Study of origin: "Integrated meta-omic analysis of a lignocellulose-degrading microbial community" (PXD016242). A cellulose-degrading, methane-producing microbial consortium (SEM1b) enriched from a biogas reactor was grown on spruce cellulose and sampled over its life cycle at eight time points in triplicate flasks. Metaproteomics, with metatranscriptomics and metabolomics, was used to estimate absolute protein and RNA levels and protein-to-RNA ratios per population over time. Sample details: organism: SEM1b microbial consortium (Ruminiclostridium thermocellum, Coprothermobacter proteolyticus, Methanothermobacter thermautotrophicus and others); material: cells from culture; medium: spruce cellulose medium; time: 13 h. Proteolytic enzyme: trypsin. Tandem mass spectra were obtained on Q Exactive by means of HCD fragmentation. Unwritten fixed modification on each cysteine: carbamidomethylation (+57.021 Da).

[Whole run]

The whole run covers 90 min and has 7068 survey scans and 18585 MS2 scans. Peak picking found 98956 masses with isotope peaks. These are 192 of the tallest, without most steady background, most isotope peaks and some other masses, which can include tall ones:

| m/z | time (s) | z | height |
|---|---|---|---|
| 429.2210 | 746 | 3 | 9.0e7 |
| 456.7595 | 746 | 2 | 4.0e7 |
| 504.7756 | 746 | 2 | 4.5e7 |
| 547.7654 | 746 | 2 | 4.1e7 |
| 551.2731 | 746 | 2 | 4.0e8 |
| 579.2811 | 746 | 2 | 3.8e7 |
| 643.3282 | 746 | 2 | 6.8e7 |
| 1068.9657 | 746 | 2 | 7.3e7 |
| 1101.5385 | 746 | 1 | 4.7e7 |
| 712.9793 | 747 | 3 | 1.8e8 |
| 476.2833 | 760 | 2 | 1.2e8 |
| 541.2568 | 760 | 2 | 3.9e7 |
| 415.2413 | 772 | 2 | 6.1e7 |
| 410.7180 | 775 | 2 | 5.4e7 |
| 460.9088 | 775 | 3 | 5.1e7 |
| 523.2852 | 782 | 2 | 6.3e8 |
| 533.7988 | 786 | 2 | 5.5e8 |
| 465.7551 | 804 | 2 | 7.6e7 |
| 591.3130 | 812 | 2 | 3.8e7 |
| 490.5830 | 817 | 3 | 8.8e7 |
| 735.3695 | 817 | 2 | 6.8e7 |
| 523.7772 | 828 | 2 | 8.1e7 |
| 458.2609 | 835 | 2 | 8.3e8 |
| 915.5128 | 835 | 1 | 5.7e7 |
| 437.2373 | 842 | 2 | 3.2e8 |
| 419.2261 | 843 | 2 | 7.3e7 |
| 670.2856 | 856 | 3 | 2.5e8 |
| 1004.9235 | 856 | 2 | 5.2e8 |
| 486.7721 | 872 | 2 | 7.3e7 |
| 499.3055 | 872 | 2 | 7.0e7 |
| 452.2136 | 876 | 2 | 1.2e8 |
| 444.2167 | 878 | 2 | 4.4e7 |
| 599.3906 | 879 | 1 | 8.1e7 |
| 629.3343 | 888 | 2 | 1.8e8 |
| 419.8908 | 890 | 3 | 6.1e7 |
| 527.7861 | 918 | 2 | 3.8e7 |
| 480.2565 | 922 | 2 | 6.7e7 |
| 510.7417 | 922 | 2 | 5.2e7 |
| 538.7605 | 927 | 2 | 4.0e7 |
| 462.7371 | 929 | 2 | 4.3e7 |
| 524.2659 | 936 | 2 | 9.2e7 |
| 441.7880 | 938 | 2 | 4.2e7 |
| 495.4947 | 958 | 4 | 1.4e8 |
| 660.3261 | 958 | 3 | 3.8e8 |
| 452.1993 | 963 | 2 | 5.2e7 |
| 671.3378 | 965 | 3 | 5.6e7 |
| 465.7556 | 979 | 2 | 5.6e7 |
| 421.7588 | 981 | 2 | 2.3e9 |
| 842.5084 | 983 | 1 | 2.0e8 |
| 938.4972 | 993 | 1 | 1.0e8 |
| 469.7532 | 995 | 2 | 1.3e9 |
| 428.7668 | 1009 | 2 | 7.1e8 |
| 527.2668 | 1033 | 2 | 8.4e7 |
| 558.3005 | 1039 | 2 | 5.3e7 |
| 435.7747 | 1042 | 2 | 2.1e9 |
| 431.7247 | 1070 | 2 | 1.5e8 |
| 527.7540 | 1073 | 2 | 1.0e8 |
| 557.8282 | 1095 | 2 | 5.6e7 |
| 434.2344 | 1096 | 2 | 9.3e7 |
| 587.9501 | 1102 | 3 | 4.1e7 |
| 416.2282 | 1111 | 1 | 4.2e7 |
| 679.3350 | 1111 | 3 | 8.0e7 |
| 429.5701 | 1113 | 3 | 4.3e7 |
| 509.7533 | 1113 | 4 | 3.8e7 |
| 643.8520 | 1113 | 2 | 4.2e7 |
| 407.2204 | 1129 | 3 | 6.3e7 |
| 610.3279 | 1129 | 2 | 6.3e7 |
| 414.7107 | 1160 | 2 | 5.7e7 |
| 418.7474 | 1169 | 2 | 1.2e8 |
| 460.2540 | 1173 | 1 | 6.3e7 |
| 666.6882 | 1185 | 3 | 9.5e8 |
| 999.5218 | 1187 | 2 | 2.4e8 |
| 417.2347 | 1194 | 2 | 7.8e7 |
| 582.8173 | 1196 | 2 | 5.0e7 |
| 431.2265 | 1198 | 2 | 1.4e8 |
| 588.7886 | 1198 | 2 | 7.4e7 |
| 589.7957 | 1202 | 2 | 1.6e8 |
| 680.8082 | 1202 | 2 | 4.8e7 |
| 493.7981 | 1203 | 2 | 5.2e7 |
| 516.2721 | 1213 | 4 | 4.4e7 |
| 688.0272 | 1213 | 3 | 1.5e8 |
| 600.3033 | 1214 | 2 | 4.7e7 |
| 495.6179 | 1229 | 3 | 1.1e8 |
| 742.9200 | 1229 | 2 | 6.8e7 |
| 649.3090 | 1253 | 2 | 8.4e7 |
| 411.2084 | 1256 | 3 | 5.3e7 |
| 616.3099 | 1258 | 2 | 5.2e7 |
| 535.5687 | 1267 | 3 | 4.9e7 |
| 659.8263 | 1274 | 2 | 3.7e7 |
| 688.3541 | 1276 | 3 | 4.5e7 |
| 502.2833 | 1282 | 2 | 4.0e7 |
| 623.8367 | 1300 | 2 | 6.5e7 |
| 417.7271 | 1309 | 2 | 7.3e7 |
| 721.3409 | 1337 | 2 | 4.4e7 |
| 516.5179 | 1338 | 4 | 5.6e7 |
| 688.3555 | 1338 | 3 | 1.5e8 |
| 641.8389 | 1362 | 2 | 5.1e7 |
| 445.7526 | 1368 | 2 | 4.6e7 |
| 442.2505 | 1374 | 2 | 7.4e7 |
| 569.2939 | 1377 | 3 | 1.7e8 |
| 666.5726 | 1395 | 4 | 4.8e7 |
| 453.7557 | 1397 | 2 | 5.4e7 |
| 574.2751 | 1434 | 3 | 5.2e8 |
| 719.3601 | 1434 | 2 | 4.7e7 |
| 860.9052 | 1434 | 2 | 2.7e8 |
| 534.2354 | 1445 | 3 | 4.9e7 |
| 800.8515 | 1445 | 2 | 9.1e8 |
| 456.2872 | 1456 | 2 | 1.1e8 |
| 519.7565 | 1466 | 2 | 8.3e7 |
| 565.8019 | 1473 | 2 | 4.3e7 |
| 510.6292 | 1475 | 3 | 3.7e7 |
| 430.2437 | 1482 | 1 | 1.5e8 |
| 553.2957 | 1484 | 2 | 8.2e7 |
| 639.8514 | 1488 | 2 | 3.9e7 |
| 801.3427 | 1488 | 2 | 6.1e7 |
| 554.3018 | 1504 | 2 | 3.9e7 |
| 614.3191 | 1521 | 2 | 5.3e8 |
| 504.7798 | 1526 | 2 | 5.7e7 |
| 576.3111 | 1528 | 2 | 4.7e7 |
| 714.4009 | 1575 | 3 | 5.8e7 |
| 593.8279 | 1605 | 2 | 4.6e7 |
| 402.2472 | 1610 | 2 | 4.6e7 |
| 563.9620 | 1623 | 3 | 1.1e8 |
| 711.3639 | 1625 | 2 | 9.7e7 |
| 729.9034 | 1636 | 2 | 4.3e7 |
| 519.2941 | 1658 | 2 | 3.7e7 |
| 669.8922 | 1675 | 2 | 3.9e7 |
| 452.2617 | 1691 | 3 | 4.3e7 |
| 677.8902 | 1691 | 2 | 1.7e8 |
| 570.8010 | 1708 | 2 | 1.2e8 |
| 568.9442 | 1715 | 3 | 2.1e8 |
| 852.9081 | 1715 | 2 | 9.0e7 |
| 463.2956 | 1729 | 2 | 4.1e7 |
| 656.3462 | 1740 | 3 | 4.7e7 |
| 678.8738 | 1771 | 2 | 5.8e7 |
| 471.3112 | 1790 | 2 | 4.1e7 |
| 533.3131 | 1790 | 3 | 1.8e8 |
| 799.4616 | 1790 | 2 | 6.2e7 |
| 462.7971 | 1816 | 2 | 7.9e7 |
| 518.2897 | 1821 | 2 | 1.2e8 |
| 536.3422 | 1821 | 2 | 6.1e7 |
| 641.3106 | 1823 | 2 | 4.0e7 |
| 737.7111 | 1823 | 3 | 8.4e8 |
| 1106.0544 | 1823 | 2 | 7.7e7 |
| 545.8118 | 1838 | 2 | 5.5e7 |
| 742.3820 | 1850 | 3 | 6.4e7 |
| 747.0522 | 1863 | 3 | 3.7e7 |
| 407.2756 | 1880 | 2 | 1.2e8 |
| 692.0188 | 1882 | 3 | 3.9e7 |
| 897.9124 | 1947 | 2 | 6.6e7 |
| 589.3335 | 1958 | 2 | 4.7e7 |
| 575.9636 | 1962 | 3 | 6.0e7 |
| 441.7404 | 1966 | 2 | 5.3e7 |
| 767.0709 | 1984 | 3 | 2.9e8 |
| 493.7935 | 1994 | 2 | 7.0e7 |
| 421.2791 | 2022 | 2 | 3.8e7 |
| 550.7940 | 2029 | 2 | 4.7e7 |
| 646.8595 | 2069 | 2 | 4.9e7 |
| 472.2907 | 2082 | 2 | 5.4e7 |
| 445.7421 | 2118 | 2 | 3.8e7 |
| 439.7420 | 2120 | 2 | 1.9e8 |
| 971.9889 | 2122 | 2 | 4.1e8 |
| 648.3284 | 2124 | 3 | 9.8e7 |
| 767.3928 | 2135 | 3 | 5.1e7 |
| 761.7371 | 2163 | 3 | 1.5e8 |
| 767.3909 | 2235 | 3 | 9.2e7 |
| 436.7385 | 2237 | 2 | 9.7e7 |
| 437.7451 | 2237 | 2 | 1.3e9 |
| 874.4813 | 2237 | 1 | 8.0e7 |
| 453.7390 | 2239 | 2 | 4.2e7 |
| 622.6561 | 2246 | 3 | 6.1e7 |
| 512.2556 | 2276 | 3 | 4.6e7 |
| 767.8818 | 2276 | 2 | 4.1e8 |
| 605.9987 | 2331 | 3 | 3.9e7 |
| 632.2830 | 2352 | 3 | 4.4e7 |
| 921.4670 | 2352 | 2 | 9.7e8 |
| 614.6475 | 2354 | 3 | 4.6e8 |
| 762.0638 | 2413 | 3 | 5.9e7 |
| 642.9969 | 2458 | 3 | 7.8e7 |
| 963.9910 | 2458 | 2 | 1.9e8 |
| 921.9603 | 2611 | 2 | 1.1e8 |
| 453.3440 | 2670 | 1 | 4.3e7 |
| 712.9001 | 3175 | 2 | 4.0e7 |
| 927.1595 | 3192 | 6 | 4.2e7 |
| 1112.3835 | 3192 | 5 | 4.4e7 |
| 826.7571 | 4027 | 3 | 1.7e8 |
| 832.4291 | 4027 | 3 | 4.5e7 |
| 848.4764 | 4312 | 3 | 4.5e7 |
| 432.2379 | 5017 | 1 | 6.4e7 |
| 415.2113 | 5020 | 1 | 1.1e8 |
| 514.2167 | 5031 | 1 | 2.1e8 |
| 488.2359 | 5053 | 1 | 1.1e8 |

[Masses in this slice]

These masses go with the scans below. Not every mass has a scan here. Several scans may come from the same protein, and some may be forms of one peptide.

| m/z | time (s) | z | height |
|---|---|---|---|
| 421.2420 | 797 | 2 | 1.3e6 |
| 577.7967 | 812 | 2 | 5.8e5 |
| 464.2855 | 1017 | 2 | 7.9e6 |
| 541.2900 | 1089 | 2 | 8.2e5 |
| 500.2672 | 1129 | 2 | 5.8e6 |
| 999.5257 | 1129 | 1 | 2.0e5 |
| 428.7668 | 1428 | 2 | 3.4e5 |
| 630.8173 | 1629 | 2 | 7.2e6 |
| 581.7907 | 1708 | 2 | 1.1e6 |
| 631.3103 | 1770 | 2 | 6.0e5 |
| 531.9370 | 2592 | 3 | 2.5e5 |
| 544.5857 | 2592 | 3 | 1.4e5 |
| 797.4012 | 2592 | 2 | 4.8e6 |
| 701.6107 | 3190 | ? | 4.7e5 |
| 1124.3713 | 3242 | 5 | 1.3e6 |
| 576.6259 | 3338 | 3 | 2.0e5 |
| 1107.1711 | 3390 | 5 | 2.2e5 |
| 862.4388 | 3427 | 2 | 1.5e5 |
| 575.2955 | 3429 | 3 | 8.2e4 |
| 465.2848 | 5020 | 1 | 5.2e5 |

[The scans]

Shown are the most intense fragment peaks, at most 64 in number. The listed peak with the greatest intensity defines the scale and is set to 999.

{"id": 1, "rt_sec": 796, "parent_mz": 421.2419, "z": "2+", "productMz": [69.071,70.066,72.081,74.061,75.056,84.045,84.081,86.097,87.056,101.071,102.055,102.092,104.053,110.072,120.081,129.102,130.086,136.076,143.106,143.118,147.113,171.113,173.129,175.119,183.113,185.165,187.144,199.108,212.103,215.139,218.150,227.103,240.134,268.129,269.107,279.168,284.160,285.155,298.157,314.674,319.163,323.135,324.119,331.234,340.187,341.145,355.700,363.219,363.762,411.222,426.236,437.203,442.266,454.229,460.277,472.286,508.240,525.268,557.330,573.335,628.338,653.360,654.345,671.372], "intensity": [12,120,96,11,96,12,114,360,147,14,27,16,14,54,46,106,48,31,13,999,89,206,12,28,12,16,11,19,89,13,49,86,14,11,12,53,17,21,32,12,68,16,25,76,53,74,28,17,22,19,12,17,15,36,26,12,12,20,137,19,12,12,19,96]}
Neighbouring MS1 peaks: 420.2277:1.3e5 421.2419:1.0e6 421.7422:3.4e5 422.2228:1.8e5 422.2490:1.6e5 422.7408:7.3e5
Explained peaks: {"147.113": "y1 +K", "218.150": "y2 +A", "331.234": "y3 +I", "460.277": "y4 +E", "557.330": "y5 +P", "279.168": "y5²⁺", "671.372": "y6 +N", "171.113": "b2 +GI", "285.155": "b3 +N", "129.102": "y1-H2O", "130.086": "y1-NH3", "442.266": "y4-H2O", "653.360": "y6-H2O", "654.345": "y6-NH3", "268.129": "b3-NH3", "143.118": "a2", "199.108": "int(PE-CO)", "212.103": "int(NP)", "227.103": "int(PE)", "323.135": "int(NPE-H2O)", "340.187": "int(PEI)", "341.145": "int(NPE)", "411.222": "int(PEIA)", "454.229": "int(INPE)", "70.066": "immonium P", "84.045": "immonium E-H2O", "84.081": "immonium K-NH3", "86.097": "immonium L/I", "87.056": "immonium N", "102.055": "immonium E"}
Putative peptide: GINPEIAK
Chance of being right: 95%
Protein: Transcriptional regulator, AraC family (Cthe_2759, A3DJ29, Acetivibrio thermocellus)

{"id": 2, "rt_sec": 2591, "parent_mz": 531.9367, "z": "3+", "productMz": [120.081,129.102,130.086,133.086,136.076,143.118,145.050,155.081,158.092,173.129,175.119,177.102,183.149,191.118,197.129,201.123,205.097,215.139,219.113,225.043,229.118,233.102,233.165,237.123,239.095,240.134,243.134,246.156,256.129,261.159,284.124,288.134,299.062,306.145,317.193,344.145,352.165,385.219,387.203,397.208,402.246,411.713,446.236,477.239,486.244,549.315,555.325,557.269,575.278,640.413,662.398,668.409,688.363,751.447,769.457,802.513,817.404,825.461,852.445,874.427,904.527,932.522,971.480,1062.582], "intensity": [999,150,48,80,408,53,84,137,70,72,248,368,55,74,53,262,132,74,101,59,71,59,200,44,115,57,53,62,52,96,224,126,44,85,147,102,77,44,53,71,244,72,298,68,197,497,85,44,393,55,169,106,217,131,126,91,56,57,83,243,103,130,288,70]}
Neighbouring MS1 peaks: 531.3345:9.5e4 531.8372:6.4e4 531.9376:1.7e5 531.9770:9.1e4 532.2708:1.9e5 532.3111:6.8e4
Explained peaks: {"175.119": "y1 +R", "246.156": "y2 +A", "317.193": "y3 +A", "446.236": "y4 +E", "575.278": "y5 +E", "688.363": "y6 +L", "817.404": "y7 +E", "874.427": "y8 +G", "971.480": "y9 +P", "486.244": "y9²⁺", "205.097": "b2 +GF", "352.165": "b3 +F", "158.092": "y1-NH3", "557.269": "y5-H2O", "477.239": "y9-H2O²⁺", "177.102": "a2", "155.081": "int(PG)", "173.129": "int(SI-CO)", "191.118": "int(FA-CO)", "201.123": "int(SI)", "215.139": "int(EL-CO)", "219.113": "int(FA)", "243.134": "int(EL)", "284.124": "int(PGE)", "288.134": "int(FAS-H2O)", "306.145": "int(FAS)", "397.208": "int(IPGE)", "120.081": "immonium F"}
Putative peptide: GFFASIPGELEEAAR
Chance of being right: 99%
Protein: Binding-protein-dependent transport systems inner membrane component (Cthe_1018, A3DE71, Acetivibrio thermocellus)

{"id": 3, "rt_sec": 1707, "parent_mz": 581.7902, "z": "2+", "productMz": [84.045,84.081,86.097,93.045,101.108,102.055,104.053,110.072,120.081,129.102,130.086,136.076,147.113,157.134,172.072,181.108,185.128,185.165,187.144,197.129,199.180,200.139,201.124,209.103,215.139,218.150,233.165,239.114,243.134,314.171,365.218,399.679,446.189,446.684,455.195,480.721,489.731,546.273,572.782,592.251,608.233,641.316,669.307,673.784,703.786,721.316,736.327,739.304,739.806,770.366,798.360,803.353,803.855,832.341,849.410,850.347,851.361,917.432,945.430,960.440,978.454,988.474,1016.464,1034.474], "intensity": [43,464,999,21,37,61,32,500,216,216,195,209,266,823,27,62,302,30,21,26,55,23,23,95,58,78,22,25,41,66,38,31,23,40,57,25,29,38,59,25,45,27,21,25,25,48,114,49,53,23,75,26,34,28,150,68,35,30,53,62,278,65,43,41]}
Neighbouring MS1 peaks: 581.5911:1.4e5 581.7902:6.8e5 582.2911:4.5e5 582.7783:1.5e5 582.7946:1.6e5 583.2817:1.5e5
Explained peaks: no ion series assigned
Putative peptide: unassigned

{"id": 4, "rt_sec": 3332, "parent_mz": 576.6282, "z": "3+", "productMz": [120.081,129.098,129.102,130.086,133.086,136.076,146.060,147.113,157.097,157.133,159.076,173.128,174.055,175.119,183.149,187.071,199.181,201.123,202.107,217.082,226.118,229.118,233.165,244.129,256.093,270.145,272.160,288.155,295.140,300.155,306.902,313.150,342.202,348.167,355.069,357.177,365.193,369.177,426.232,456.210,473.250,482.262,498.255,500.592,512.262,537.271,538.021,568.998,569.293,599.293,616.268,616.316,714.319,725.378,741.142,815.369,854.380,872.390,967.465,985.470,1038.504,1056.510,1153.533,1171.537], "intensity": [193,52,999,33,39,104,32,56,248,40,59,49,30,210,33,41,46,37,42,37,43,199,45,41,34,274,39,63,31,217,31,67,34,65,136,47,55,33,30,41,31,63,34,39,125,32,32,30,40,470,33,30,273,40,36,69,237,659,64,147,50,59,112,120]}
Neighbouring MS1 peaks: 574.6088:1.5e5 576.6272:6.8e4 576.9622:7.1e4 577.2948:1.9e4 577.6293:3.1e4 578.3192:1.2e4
Explained peaks: {"175.119": "y1 +R", "365.193": "y2 +W(+3.99)", "512.262": "y3 +F", "599.293": "y4 +S", "714.319": "y5 +D", "815.369": "y6 +T", "872.390": "y7 +G", "985.470": "y8 +L", "1056.510": "y9 +A", "1171.537": "y10 +D", "157.097": "b2 +GV", "244.129": "b3 +S", "348.167": "y2-NH3", "854.380": "y7-H2O", "967.465": "y8-H2O", "1038.504": "y9-H2O", "1153.533": "y10-H2O", "226.118": "b3-H2O", "313.150": "b4-H2O", "426.232": "b5-H2O", "725.378": "b8-H2O", "129.102": "a2", "159.076": "int(GT)", "173.128": "int(SI-CO)", "187.071": "int(DA)", "201.123": "int(SI)", "217.082": "int(TD)", "229.118": "int(ID)", "270.145": "int(SSI-H2O)", "272.160": "int(LGT)", "288.155": "int(SSI)", "300.155": "int(IDA)", "342.202": "int(IID)", "357.177": "int(DALG)", "120.081": "immonium F"}
Putative peptide: GVSSIIDALGTDSFW(+3.99)R
Chance of being right: 90%
Protein: Peptidyl-tRNA hydrolase (pth, B5Y8L1, Coprothermobacter proteolyticus)

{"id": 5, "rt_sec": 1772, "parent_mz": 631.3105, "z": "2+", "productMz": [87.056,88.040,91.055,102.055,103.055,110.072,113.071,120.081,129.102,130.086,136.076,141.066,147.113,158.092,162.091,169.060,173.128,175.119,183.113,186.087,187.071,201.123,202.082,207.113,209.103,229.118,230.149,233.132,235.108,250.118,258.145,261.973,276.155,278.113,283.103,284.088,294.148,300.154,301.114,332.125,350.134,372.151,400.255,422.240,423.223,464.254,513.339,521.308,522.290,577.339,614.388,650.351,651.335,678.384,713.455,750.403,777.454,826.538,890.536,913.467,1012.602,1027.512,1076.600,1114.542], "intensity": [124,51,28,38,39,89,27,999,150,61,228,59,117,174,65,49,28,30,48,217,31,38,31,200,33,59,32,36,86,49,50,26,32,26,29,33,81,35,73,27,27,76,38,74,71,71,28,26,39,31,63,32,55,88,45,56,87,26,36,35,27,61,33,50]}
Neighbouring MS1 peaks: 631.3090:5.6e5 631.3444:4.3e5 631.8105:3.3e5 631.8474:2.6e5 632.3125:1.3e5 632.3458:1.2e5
Explained peaks: {"147.113": "y1 +K", "276.155": "y2 +Q(+0.98)", "423.223": "y3 +F", "522.290": "y4 +V", "651.335": "y5 +E", "750.403": "y6 +V", "913.467": "y7 +Y", "1027.512": "y8 +N", "1114.542": "y9 +S", "235.108": "b2 +FS", "129.102": "y1-H2O", "130.086": "y1-NH3", "258.145": "y2-H2O", "332.125": "b3-NH3", "207.113": "a2", "201.123": "int(VE-CO)", "202.082": "int(SN)", "229.118": "int(VE)", "250.118": "int(NY-CO)", "278.113": "int(NY)", "87.056": "immonium N", "102.055": "immonium E", "120.081": "immonium F", "136.076": "immonium Y"}
Putative peptide: FSNYVEVFQ(+0.98)K
Chance of being right: 99%
Protein: Binding-protein-dependent transport systems inner membrane component (Cthe_1018, A3DE71, Acetivibrio thermocellus)

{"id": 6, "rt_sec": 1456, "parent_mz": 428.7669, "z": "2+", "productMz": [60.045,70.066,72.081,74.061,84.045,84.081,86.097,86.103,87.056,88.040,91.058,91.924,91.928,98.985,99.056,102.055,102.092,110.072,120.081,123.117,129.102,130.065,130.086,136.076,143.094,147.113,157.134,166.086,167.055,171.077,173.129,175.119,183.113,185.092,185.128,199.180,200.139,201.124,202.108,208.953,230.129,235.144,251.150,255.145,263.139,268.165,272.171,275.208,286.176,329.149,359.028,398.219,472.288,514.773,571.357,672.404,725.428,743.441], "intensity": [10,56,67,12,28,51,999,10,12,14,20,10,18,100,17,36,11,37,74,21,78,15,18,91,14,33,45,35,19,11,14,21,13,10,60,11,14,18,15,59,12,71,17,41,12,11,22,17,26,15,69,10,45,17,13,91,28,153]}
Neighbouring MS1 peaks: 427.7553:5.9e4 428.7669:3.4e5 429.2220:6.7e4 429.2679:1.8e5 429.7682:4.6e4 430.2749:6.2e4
Explained peaks: no ion series assigned
Putative peptide: unknown

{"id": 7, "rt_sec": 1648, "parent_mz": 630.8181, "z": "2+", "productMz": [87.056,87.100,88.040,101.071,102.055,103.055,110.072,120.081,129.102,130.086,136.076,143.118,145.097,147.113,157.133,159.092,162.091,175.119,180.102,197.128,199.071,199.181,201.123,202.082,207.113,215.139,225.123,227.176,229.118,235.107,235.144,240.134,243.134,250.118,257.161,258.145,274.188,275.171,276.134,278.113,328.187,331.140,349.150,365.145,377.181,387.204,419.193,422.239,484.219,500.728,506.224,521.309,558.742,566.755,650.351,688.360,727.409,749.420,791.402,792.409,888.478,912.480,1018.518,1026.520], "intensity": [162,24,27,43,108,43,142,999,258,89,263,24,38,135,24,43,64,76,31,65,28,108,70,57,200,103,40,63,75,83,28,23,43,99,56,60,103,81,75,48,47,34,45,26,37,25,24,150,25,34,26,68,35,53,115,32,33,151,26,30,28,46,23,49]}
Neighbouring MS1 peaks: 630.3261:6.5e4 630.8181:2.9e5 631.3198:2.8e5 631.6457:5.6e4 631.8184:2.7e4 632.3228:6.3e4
Compared with scan 5, this peptide measures about 0.98 Da lighter. Shared peaks include scan 5's b2 and y1. Moved by the same mass: scan 5's y2 to 275.171, y3 to 422.239, y4 to 521.309, y5 to 650.351, y6 to 749.420.
Explained peaks: {"147.113": "y1 +K", "275.171": "y2 +Q", "422.239": "y3 +F", "521.309": "y4 +V", "650.351": "y5 +E", "749.420": "y6 +V", "912.480": "y7 +Y", "1026.520": "y8 +N", "235.107": "b2 +FS", "349.150": "b3 +N", "129.102": "y1-H2O", "130.086": "y1-NH3", "257.161": "y2-H2O", "258.145": "y2-NH3", "331.140": "b3-H2O", "207.113": "a2", "201.123": "int(VE-CO)", "202.082": "int(SN)", "229.118": "int(VE)", "250.118": "int(NY-CO)", "276.134": "int(FQ)", "278.113": "int(NY)", "328.187": "int(VEV)", "365.145": "int(SNY)", "377.181": "int(NYV)", "506.224": "int(NYVE)", "87.056": "immonium N", "101.071": "immonium Q", "102.055": "immonium E", "120.081": "immonium F", "136.076": "immonium Y"}
Putative peptide: FSNYVEVFQK
Chance of being right: 99%
Protein: Binding-protein-dependent transport systems inner membrane component (Cthe_1018, A3DE71, Acetivibrio thermocellus)

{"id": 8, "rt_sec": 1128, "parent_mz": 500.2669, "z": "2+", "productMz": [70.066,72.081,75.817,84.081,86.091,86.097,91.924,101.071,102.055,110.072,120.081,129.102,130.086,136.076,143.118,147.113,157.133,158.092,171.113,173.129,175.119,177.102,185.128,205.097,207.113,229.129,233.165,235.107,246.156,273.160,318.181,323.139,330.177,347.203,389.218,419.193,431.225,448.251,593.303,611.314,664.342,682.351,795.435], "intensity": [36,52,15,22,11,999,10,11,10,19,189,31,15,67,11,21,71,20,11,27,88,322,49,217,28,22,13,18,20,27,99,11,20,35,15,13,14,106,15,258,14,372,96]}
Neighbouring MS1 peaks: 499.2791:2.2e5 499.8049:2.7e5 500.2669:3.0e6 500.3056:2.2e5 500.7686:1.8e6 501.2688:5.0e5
Explained peaks: {"175.119": "y1 +R", "246.156": "y2 +A", "347.203": "y3 +T", "448.251": "y4 +T", "611.314": "y5 +Y", "682.351": "y6 +A", "795.435": "y7 +I", "205.097": "b2 +GF", "318.181": "b3 +I", "389.218": "b4 +A", "158.092": "y1-NH3", "229.129": "y2-NH3", "330.177": "y3-NH3", "431.225": "y4-NH3", "593.303": "y5-H2O", "664.342": "y6-H2O", "177.102": "a2", "157.133": "int(IA-CO)", "185.128": "int(IA)", "207.113": "int(AY-CO)", "235.107": "int(AY)", "86.097": "immonium L/I", "120.081": "immonium F", "136.076": "immonium Y"}
Putative peptide: GFIAYTTAR
Chance of being right: 99%
Protein: Binding-protein-dependent transport systems inner membrane component (Cthe_1018, A3DE71, Acetivibrio thermocellus)

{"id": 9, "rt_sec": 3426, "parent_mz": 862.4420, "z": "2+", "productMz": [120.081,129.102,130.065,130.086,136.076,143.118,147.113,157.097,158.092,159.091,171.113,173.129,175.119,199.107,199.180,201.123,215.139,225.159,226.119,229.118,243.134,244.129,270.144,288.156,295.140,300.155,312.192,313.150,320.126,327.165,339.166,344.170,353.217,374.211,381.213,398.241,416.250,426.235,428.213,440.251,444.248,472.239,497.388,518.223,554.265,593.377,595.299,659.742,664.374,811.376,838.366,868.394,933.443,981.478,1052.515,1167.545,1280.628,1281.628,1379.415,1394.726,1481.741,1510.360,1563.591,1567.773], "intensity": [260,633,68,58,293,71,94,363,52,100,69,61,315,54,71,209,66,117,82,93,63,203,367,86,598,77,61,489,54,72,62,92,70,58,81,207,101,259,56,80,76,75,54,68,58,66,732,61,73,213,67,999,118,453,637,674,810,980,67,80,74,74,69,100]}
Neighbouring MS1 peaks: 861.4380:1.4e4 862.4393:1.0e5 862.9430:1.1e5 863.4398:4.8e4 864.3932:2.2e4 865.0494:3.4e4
Against scan 4, this peptide measures about 3.99 Da lighter. Recurring here: that scan's b2, b3 and y1. Moved by the same mass: scan 4's y4 to 595.299, y6 to 811.376, y7 to 868.394, y8 to 981.478, y9 to 1052.515.
Explained peaks: {"175.119": "y1 +R", "595.299": "y4 +SFW", "811.376": "y6 +TD", "868.394": "y7 +G", "981.478": "y8 +L", "1052.515": "y9 +A", "1167.545": "y10 +D", "1280.628": "y11 +I", "1567.773": "y14 +SSI", "157.097": "b2 +GV", "244.129": "b3 +S", "444.248": "b5 +SI", "158.092": "y1-NH3", "344.170": "y2-NH3", "226.119": "b3-H2O", "313.150": "b4-H2O", "426.235": "b5-H2O", "129.102": "a2", "416.250": "a5", "143.118": "int(LG-CO)", "171.113": "int(LG)", "173.129": "int(SI-CO)", "201.123": "int(SI)", "229.118": "int(ID)", "270.144": "int(SSI-H2O)", "288.156": "int(SSI)", "300.155": "int(IDA)", "120.081": "immonium F", "159.091": "immonium W", "1281.628": "y11 M+1"}
Putative peptide: GVSSIIDALGTDSFWR
Chance of being right: 99%
Protein: Peptidyl-tRNA hydrolase (pth, B5Y8L1, Coprothermobacter proteolyticus)

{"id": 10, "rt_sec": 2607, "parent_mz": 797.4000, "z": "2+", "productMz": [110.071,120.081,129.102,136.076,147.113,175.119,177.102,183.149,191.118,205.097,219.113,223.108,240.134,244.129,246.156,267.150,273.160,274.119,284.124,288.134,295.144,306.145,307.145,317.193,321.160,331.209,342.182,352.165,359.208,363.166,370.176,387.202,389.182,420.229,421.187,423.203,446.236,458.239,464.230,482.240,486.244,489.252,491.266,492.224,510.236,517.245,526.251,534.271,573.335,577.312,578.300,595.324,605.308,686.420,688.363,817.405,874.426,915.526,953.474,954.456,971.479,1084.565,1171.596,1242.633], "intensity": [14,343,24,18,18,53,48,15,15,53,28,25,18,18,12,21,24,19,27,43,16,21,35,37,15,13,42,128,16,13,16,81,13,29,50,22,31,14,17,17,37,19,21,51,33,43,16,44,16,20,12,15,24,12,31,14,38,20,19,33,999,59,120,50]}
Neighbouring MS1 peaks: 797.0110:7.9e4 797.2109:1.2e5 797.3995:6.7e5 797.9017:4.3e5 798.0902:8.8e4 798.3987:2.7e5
The same neutral mass as scan 2, in a different charge state and at about the same time. The peaks in common include scan 2's y2, y3, y4, y6, y7, y8, y9 and y9²⁺.
Explained peaks: {"175.119": "y1 +R", "246.156": "y2 +A", "317.193": "y3 +A", "446.236": "y4 +E", "688.363": "y6 +LE", "817.405": "y7 +E", "874.426": "y8 +G", "971.479": "y9 +P", "486.244": "y9²⁺", "1084.565": "y10 +I", "1171.596": "y11 +S", "1242.633": "y12 +A", "205.097": "b2 +GF", "352.165": "b3 +F", "423.203": "b4 +A", "510.236": "b5 +S", "953.474": "y9-H2O", "954.456": "y9-NH3", "534.271": "y10-NH3²⁺", "492.224": "b5-H2O", "605.308": "b6-H2O", "177.102": "a2", "482.240": "a5", "191.118": "int(FA-CO)", "219.113": "int(FA)", "267.150": "int(FF-CO)", "284.124": "int(PGE)", "288.134": "int(FAS-H2O)", "295.144": "int(FF)", "306.145": "int(FAS)", "526.251": "int(PGELE)", "120.081": "immonium F"}
Putative peptide: GFFASIPGELEEAAR
Chance of being right: 99%
Protein: Binding-protein-dependent transport systems inner membrane component (Cthe_1018, A3DE71, Acetivibrio thermocellus)

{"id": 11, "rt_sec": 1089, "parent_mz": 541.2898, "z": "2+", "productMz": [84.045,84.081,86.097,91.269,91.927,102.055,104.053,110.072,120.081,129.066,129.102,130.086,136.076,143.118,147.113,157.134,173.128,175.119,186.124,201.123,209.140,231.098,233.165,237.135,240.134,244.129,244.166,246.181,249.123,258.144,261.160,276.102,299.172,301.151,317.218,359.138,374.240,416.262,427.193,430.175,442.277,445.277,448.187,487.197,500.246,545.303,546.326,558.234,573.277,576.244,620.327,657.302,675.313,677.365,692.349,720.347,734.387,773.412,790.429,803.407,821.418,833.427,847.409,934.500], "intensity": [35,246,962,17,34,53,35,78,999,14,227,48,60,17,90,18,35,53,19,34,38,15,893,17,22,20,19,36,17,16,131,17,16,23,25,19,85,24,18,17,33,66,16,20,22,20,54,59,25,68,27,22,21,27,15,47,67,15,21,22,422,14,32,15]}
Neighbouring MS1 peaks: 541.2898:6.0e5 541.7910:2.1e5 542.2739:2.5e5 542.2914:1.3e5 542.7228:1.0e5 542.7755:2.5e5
Explained peaks: {"147.113": "y1 +K", "246.181": "y2 +V", "317.218": "y3 +A", "374.240": "y4 +G", "445.277": "y5 +A", "546.326": "y6 +T", "677.365": "y7 +M", "734.387": "y8 +G", "821.418": "y9 +S", "934.500": "y10 +I", "261.160": "b2 +FI", "129.102": "y1-H2O", "130.086": "y1-NH3", "803.407": "y9-H2O", "233.165": "a2", "129.066": "int(AG)", "173.128": "int(IS-CO)", "201.123": "int(IS)", "240.134": "int(ISG-H2O)", "258.144": "int(ISG)", "276.102": "int(SGM)", "299.172": "int(AGAV)", "301.151": "int(TAGA)", "84.081": "immonium K-NH3", "86.097": "immonium L/I", "104.053": "immonium M", "120.081": "immonium F"}
Putative peptide: FISGMTAGAVK
Chance of being right: 99%
Protein: Binding-protein-dependent transport systems inner membrane component (Cthe_1018, A3DE71, Acetivibrio thermocellus)

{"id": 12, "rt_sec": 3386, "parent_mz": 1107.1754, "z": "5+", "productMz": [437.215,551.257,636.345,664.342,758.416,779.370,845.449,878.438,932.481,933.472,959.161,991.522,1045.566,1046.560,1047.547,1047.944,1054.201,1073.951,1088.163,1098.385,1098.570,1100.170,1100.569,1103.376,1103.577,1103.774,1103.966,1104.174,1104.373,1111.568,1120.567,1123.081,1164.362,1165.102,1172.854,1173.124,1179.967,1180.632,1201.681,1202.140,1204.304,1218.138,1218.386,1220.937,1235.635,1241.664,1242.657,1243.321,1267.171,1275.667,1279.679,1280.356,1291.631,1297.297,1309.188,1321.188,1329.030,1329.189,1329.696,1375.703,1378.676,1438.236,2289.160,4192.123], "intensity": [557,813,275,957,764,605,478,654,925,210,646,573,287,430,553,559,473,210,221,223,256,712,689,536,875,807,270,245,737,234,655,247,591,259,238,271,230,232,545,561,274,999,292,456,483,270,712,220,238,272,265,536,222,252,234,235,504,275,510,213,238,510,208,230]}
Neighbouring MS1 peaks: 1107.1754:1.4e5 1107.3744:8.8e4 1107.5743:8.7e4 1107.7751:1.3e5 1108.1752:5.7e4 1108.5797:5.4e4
Explained peaks: no ion series assigned
Putative peptide: not identified

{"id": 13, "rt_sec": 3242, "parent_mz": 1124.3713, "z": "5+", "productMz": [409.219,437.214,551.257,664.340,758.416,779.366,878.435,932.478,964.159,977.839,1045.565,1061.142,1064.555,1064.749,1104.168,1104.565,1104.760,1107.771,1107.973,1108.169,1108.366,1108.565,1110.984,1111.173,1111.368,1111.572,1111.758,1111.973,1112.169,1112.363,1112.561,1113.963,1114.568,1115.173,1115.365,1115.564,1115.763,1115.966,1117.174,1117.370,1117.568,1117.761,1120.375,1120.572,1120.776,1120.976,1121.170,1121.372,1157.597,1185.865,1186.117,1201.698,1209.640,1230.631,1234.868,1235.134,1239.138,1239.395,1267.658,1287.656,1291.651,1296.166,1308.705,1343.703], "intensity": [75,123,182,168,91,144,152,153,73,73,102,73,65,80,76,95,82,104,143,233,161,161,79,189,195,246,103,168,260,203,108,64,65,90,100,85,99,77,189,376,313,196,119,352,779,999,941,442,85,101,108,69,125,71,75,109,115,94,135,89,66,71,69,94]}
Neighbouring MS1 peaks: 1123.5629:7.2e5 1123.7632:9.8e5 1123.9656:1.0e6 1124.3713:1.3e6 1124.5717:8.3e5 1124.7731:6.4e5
Explained peaks: no ion series assigned
Putative peptide: none found

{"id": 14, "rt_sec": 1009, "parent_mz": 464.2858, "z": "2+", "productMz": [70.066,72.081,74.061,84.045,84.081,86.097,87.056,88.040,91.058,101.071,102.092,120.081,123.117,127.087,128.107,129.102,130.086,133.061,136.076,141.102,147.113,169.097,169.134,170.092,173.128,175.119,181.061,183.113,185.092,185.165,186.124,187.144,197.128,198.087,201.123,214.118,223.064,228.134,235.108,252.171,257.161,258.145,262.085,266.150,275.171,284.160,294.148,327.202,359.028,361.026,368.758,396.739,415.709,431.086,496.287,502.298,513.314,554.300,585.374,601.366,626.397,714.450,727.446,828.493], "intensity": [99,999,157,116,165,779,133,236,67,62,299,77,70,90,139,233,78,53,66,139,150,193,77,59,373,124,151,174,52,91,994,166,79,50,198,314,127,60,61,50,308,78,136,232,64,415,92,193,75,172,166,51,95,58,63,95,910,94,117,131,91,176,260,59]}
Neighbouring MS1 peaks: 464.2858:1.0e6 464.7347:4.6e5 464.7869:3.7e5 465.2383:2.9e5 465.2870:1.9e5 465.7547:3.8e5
Explained peaks: {"175.119": "y1 +R", "513.314": "y5", "257.161": "y5²⁺", "626.397": "y6 +I", "727.446": "y7 +T", "828.493": "y8 +T", "201.123": "b2 +VT", "496.287": "y5-NH3", "183.113": "b2-H2O", "284.160": "b3-H2O", "173.128": "a2", "141.102": "int(PA-CO)", "169.097": "int(PA)", "70.066": "immonium P", "72.081": "immonium V", "74.061": "immonium T", "86.097": "immonium L/I"}
Putative peptide: VTTIPAGIR
Chance of being right: 99%
Protein: Binding-protein-dependent transport systems inner membrane component (Cthe_1018, A3DE71, Acetivibrio thermocellus)

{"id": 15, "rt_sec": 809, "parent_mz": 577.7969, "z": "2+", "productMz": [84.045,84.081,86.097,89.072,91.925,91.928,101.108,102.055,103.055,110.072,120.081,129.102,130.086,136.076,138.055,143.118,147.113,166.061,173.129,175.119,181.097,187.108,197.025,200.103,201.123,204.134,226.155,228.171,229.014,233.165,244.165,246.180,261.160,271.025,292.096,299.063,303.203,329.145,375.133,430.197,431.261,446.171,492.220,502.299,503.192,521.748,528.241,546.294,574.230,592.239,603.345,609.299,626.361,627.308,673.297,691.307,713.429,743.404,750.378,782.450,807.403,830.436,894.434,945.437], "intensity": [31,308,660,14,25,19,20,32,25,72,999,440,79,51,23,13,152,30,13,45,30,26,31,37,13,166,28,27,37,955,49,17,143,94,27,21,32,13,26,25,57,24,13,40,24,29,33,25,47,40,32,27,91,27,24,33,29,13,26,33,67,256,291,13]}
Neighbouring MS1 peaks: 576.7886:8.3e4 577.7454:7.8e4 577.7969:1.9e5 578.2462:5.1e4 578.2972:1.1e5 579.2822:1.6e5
Compared with scan 11, the neutral mass is about 73.01 Da heavier. The peaks in common include scan 11's b2. Moved by the same mass: that scan's y7 to 750.378 (y8 here), y8 to 807.403 (y9 here), y9 to 894.434 (y10 here).
Explained peaks: {"204.134": "y2 +KG", "303.203": "y3 +V", "431.261": "y5 +GA", "502.299": "y6 +A", "603.345": "y7 +T", "750.378": "y8 +M(+15.99)", "807.403": "y9 +G", "894.434": "y10 +S", "261.160": "b2 +FI", "187.108": "y2-NH3", "743.404": "y9-CH4SO", "830.436": "y10-CH4SO", "233.165": "a2", "173.129": "int(IS-CO)", "200.103": "int(AGA)", "201.123": "int(IS)", "228.171": "int(VK)", "292.096": "int(SGM(+15.99))", "84.081": "immonium K-NH3", "86.097": "immonium L/I", "101.108": "immonium K", "120.081": "immonium F"}
Putative peptide: FISGM(+15.99)TAGAVKG
Chance of being right: 99%
Protein: Binding-protein-dependent transport systems inner membrane component (Cthe_1018, A3DE71, Acetivibrio thermocellus)

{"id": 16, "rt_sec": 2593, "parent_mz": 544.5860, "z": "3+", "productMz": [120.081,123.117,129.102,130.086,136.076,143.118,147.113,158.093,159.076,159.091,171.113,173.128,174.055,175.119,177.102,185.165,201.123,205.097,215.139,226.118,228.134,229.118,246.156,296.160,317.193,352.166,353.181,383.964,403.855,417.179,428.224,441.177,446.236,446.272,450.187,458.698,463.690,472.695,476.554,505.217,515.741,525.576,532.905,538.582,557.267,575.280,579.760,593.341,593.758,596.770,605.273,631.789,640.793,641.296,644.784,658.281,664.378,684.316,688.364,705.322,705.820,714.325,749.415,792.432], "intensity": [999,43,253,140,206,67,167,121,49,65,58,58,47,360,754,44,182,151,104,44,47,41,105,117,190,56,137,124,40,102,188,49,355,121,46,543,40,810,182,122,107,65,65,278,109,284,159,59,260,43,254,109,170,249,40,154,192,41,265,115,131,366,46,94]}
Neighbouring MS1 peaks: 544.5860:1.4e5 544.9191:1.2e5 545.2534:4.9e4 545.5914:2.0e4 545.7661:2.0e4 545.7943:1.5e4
Relative to scan 2, this peptide measures about 37.95 Da heavier. The peaks in common include scan 2's b2, b3, y1, y2, y3, y4, y5 and y6. Moved by the same mass, divided by the ion's charge: scan 2's y9²⁺ to 505.217.
Explained peaks: {"175.119": "y1 +R", "246.156": "y2 +A", "317.193": "y3 +A", "446.236": "y4 +E", "575.280": "y5 +E", "688.364": "y6 +L", "505.217": "y9²⁺ +PGE(+37.95)", "605.273": "y11²⁺ +SI", "640.793": "y12²⁺ +A", "714.325": "y13²⁺ +F", "476.554": "y13³⁺", "525.576": "y14³⁺ +F", "205.097": "b2 +GF", "352.166": "b3 +F", "158.093": "y1-NH3", "428.224": "y4-H2O", "557.267": "y5-H2O", "631.789": "y12-H2O²⁺", "705.322": "y13-H2O²⁺", "705.820": "y13-NH3²⁺", "177.102": "a2", "538.582": "parent-H2O³⁺", "159.076": "int(AS)", "173.128": "int(SI-CO)", "201.123": "int(SI)", "120.081": "immonium F", "641.296": "y12²⁺ M+1"}
Putative peptide: GFFASIPGELEEAAR and a calcium ion in place of two protons (+37.947 Da), position not fixed by the fragments
Chance of being right: 90%
Protein: Binding-protein-dependent transport systems inner membrane component (Cthe_1018, A3DE71, Acetivibrio thermocellus)

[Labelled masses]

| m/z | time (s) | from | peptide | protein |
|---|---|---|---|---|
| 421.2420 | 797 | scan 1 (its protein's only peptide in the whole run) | GINPEIAK | Transcriptional regulator, AraC family (A3DJ29) (rests on one peptide) |
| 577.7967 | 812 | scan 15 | FISGM(+15.99)TAGAVKG | Binding-protein-dependent transport systems inner membrane component (A3DE71) |
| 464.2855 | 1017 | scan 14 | VTTIPAGIR | Binding-protein-dependent transport systems inner membrane component (A3DE71) |
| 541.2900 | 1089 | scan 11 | FISGMTAGAVK | Binding-protein-dependent transport systems inner membrane component (A3DE71) |
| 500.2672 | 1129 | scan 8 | GFIAYTTAR | Binding-protein-dependent transport systems inner membrane component (A3DE71) |
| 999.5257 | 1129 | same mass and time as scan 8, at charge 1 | GFIAYTTAR | Binding-protein-dependent transport systems inner membrane component (A3DE71) |
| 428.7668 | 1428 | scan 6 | not assigned | - |
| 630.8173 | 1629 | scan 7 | FSNYVEVFQK | Binding-protein-dependent transport systems inner membrane component (A3DE71) |
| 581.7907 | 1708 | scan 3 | not assigned | - |
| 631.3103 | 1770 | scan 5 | FSNYVEVFQ(+0.98)K | Binding-protein-dependent transport systems inner membrane component (A3DE71) |
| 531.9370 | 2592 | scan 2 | GFFASIPGELEEAAR | Binding-protein-dependent transport systems inner membrane component (A3DE71) |
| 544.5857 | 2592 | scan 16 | GFFASIPGELEEAAR and a calcium ion in place of two protons (+37.947 Da), position not fixed by the fragments | Binding-protein-dependent transport systems inner membrane component (A3DE71) |
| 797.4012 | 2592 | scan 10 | GFFASIPGELEEAAR | Binding-protein-dependent transport systems inner membrane component (A3DE71) |
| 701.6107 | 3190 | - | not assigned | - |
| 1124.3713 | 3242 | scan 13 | not assigned | - |
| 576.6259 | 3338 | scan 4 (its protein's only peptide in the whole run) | GVSSIIDALGTDSFW(+3.99)R | pth (rests on one peptide) |
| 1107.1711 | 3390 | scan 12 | not assigned | - |
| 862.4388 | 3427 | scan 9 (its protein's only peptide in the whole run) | GVSSIIDALGTDSFWR | pth (rests on one peptide) |
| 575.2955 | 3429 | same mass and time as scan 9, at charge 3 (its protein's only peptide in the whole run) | GVSSIIDALGTDSFWR | pth (rests on one peptide) |
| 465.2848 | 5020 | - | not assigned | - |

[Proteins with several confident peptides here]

- Scans 2, 5, 7, 8, 10, 11, 14, 15 and 16: 6 peptides of Binding-protein-dependent transport systems inner membrane component (Cthe_1018, A3DE71, Acetivibrio thermocellus). These scans cover residues 61-70, 172-186, 235-252 and 278-289 of its 289 residues.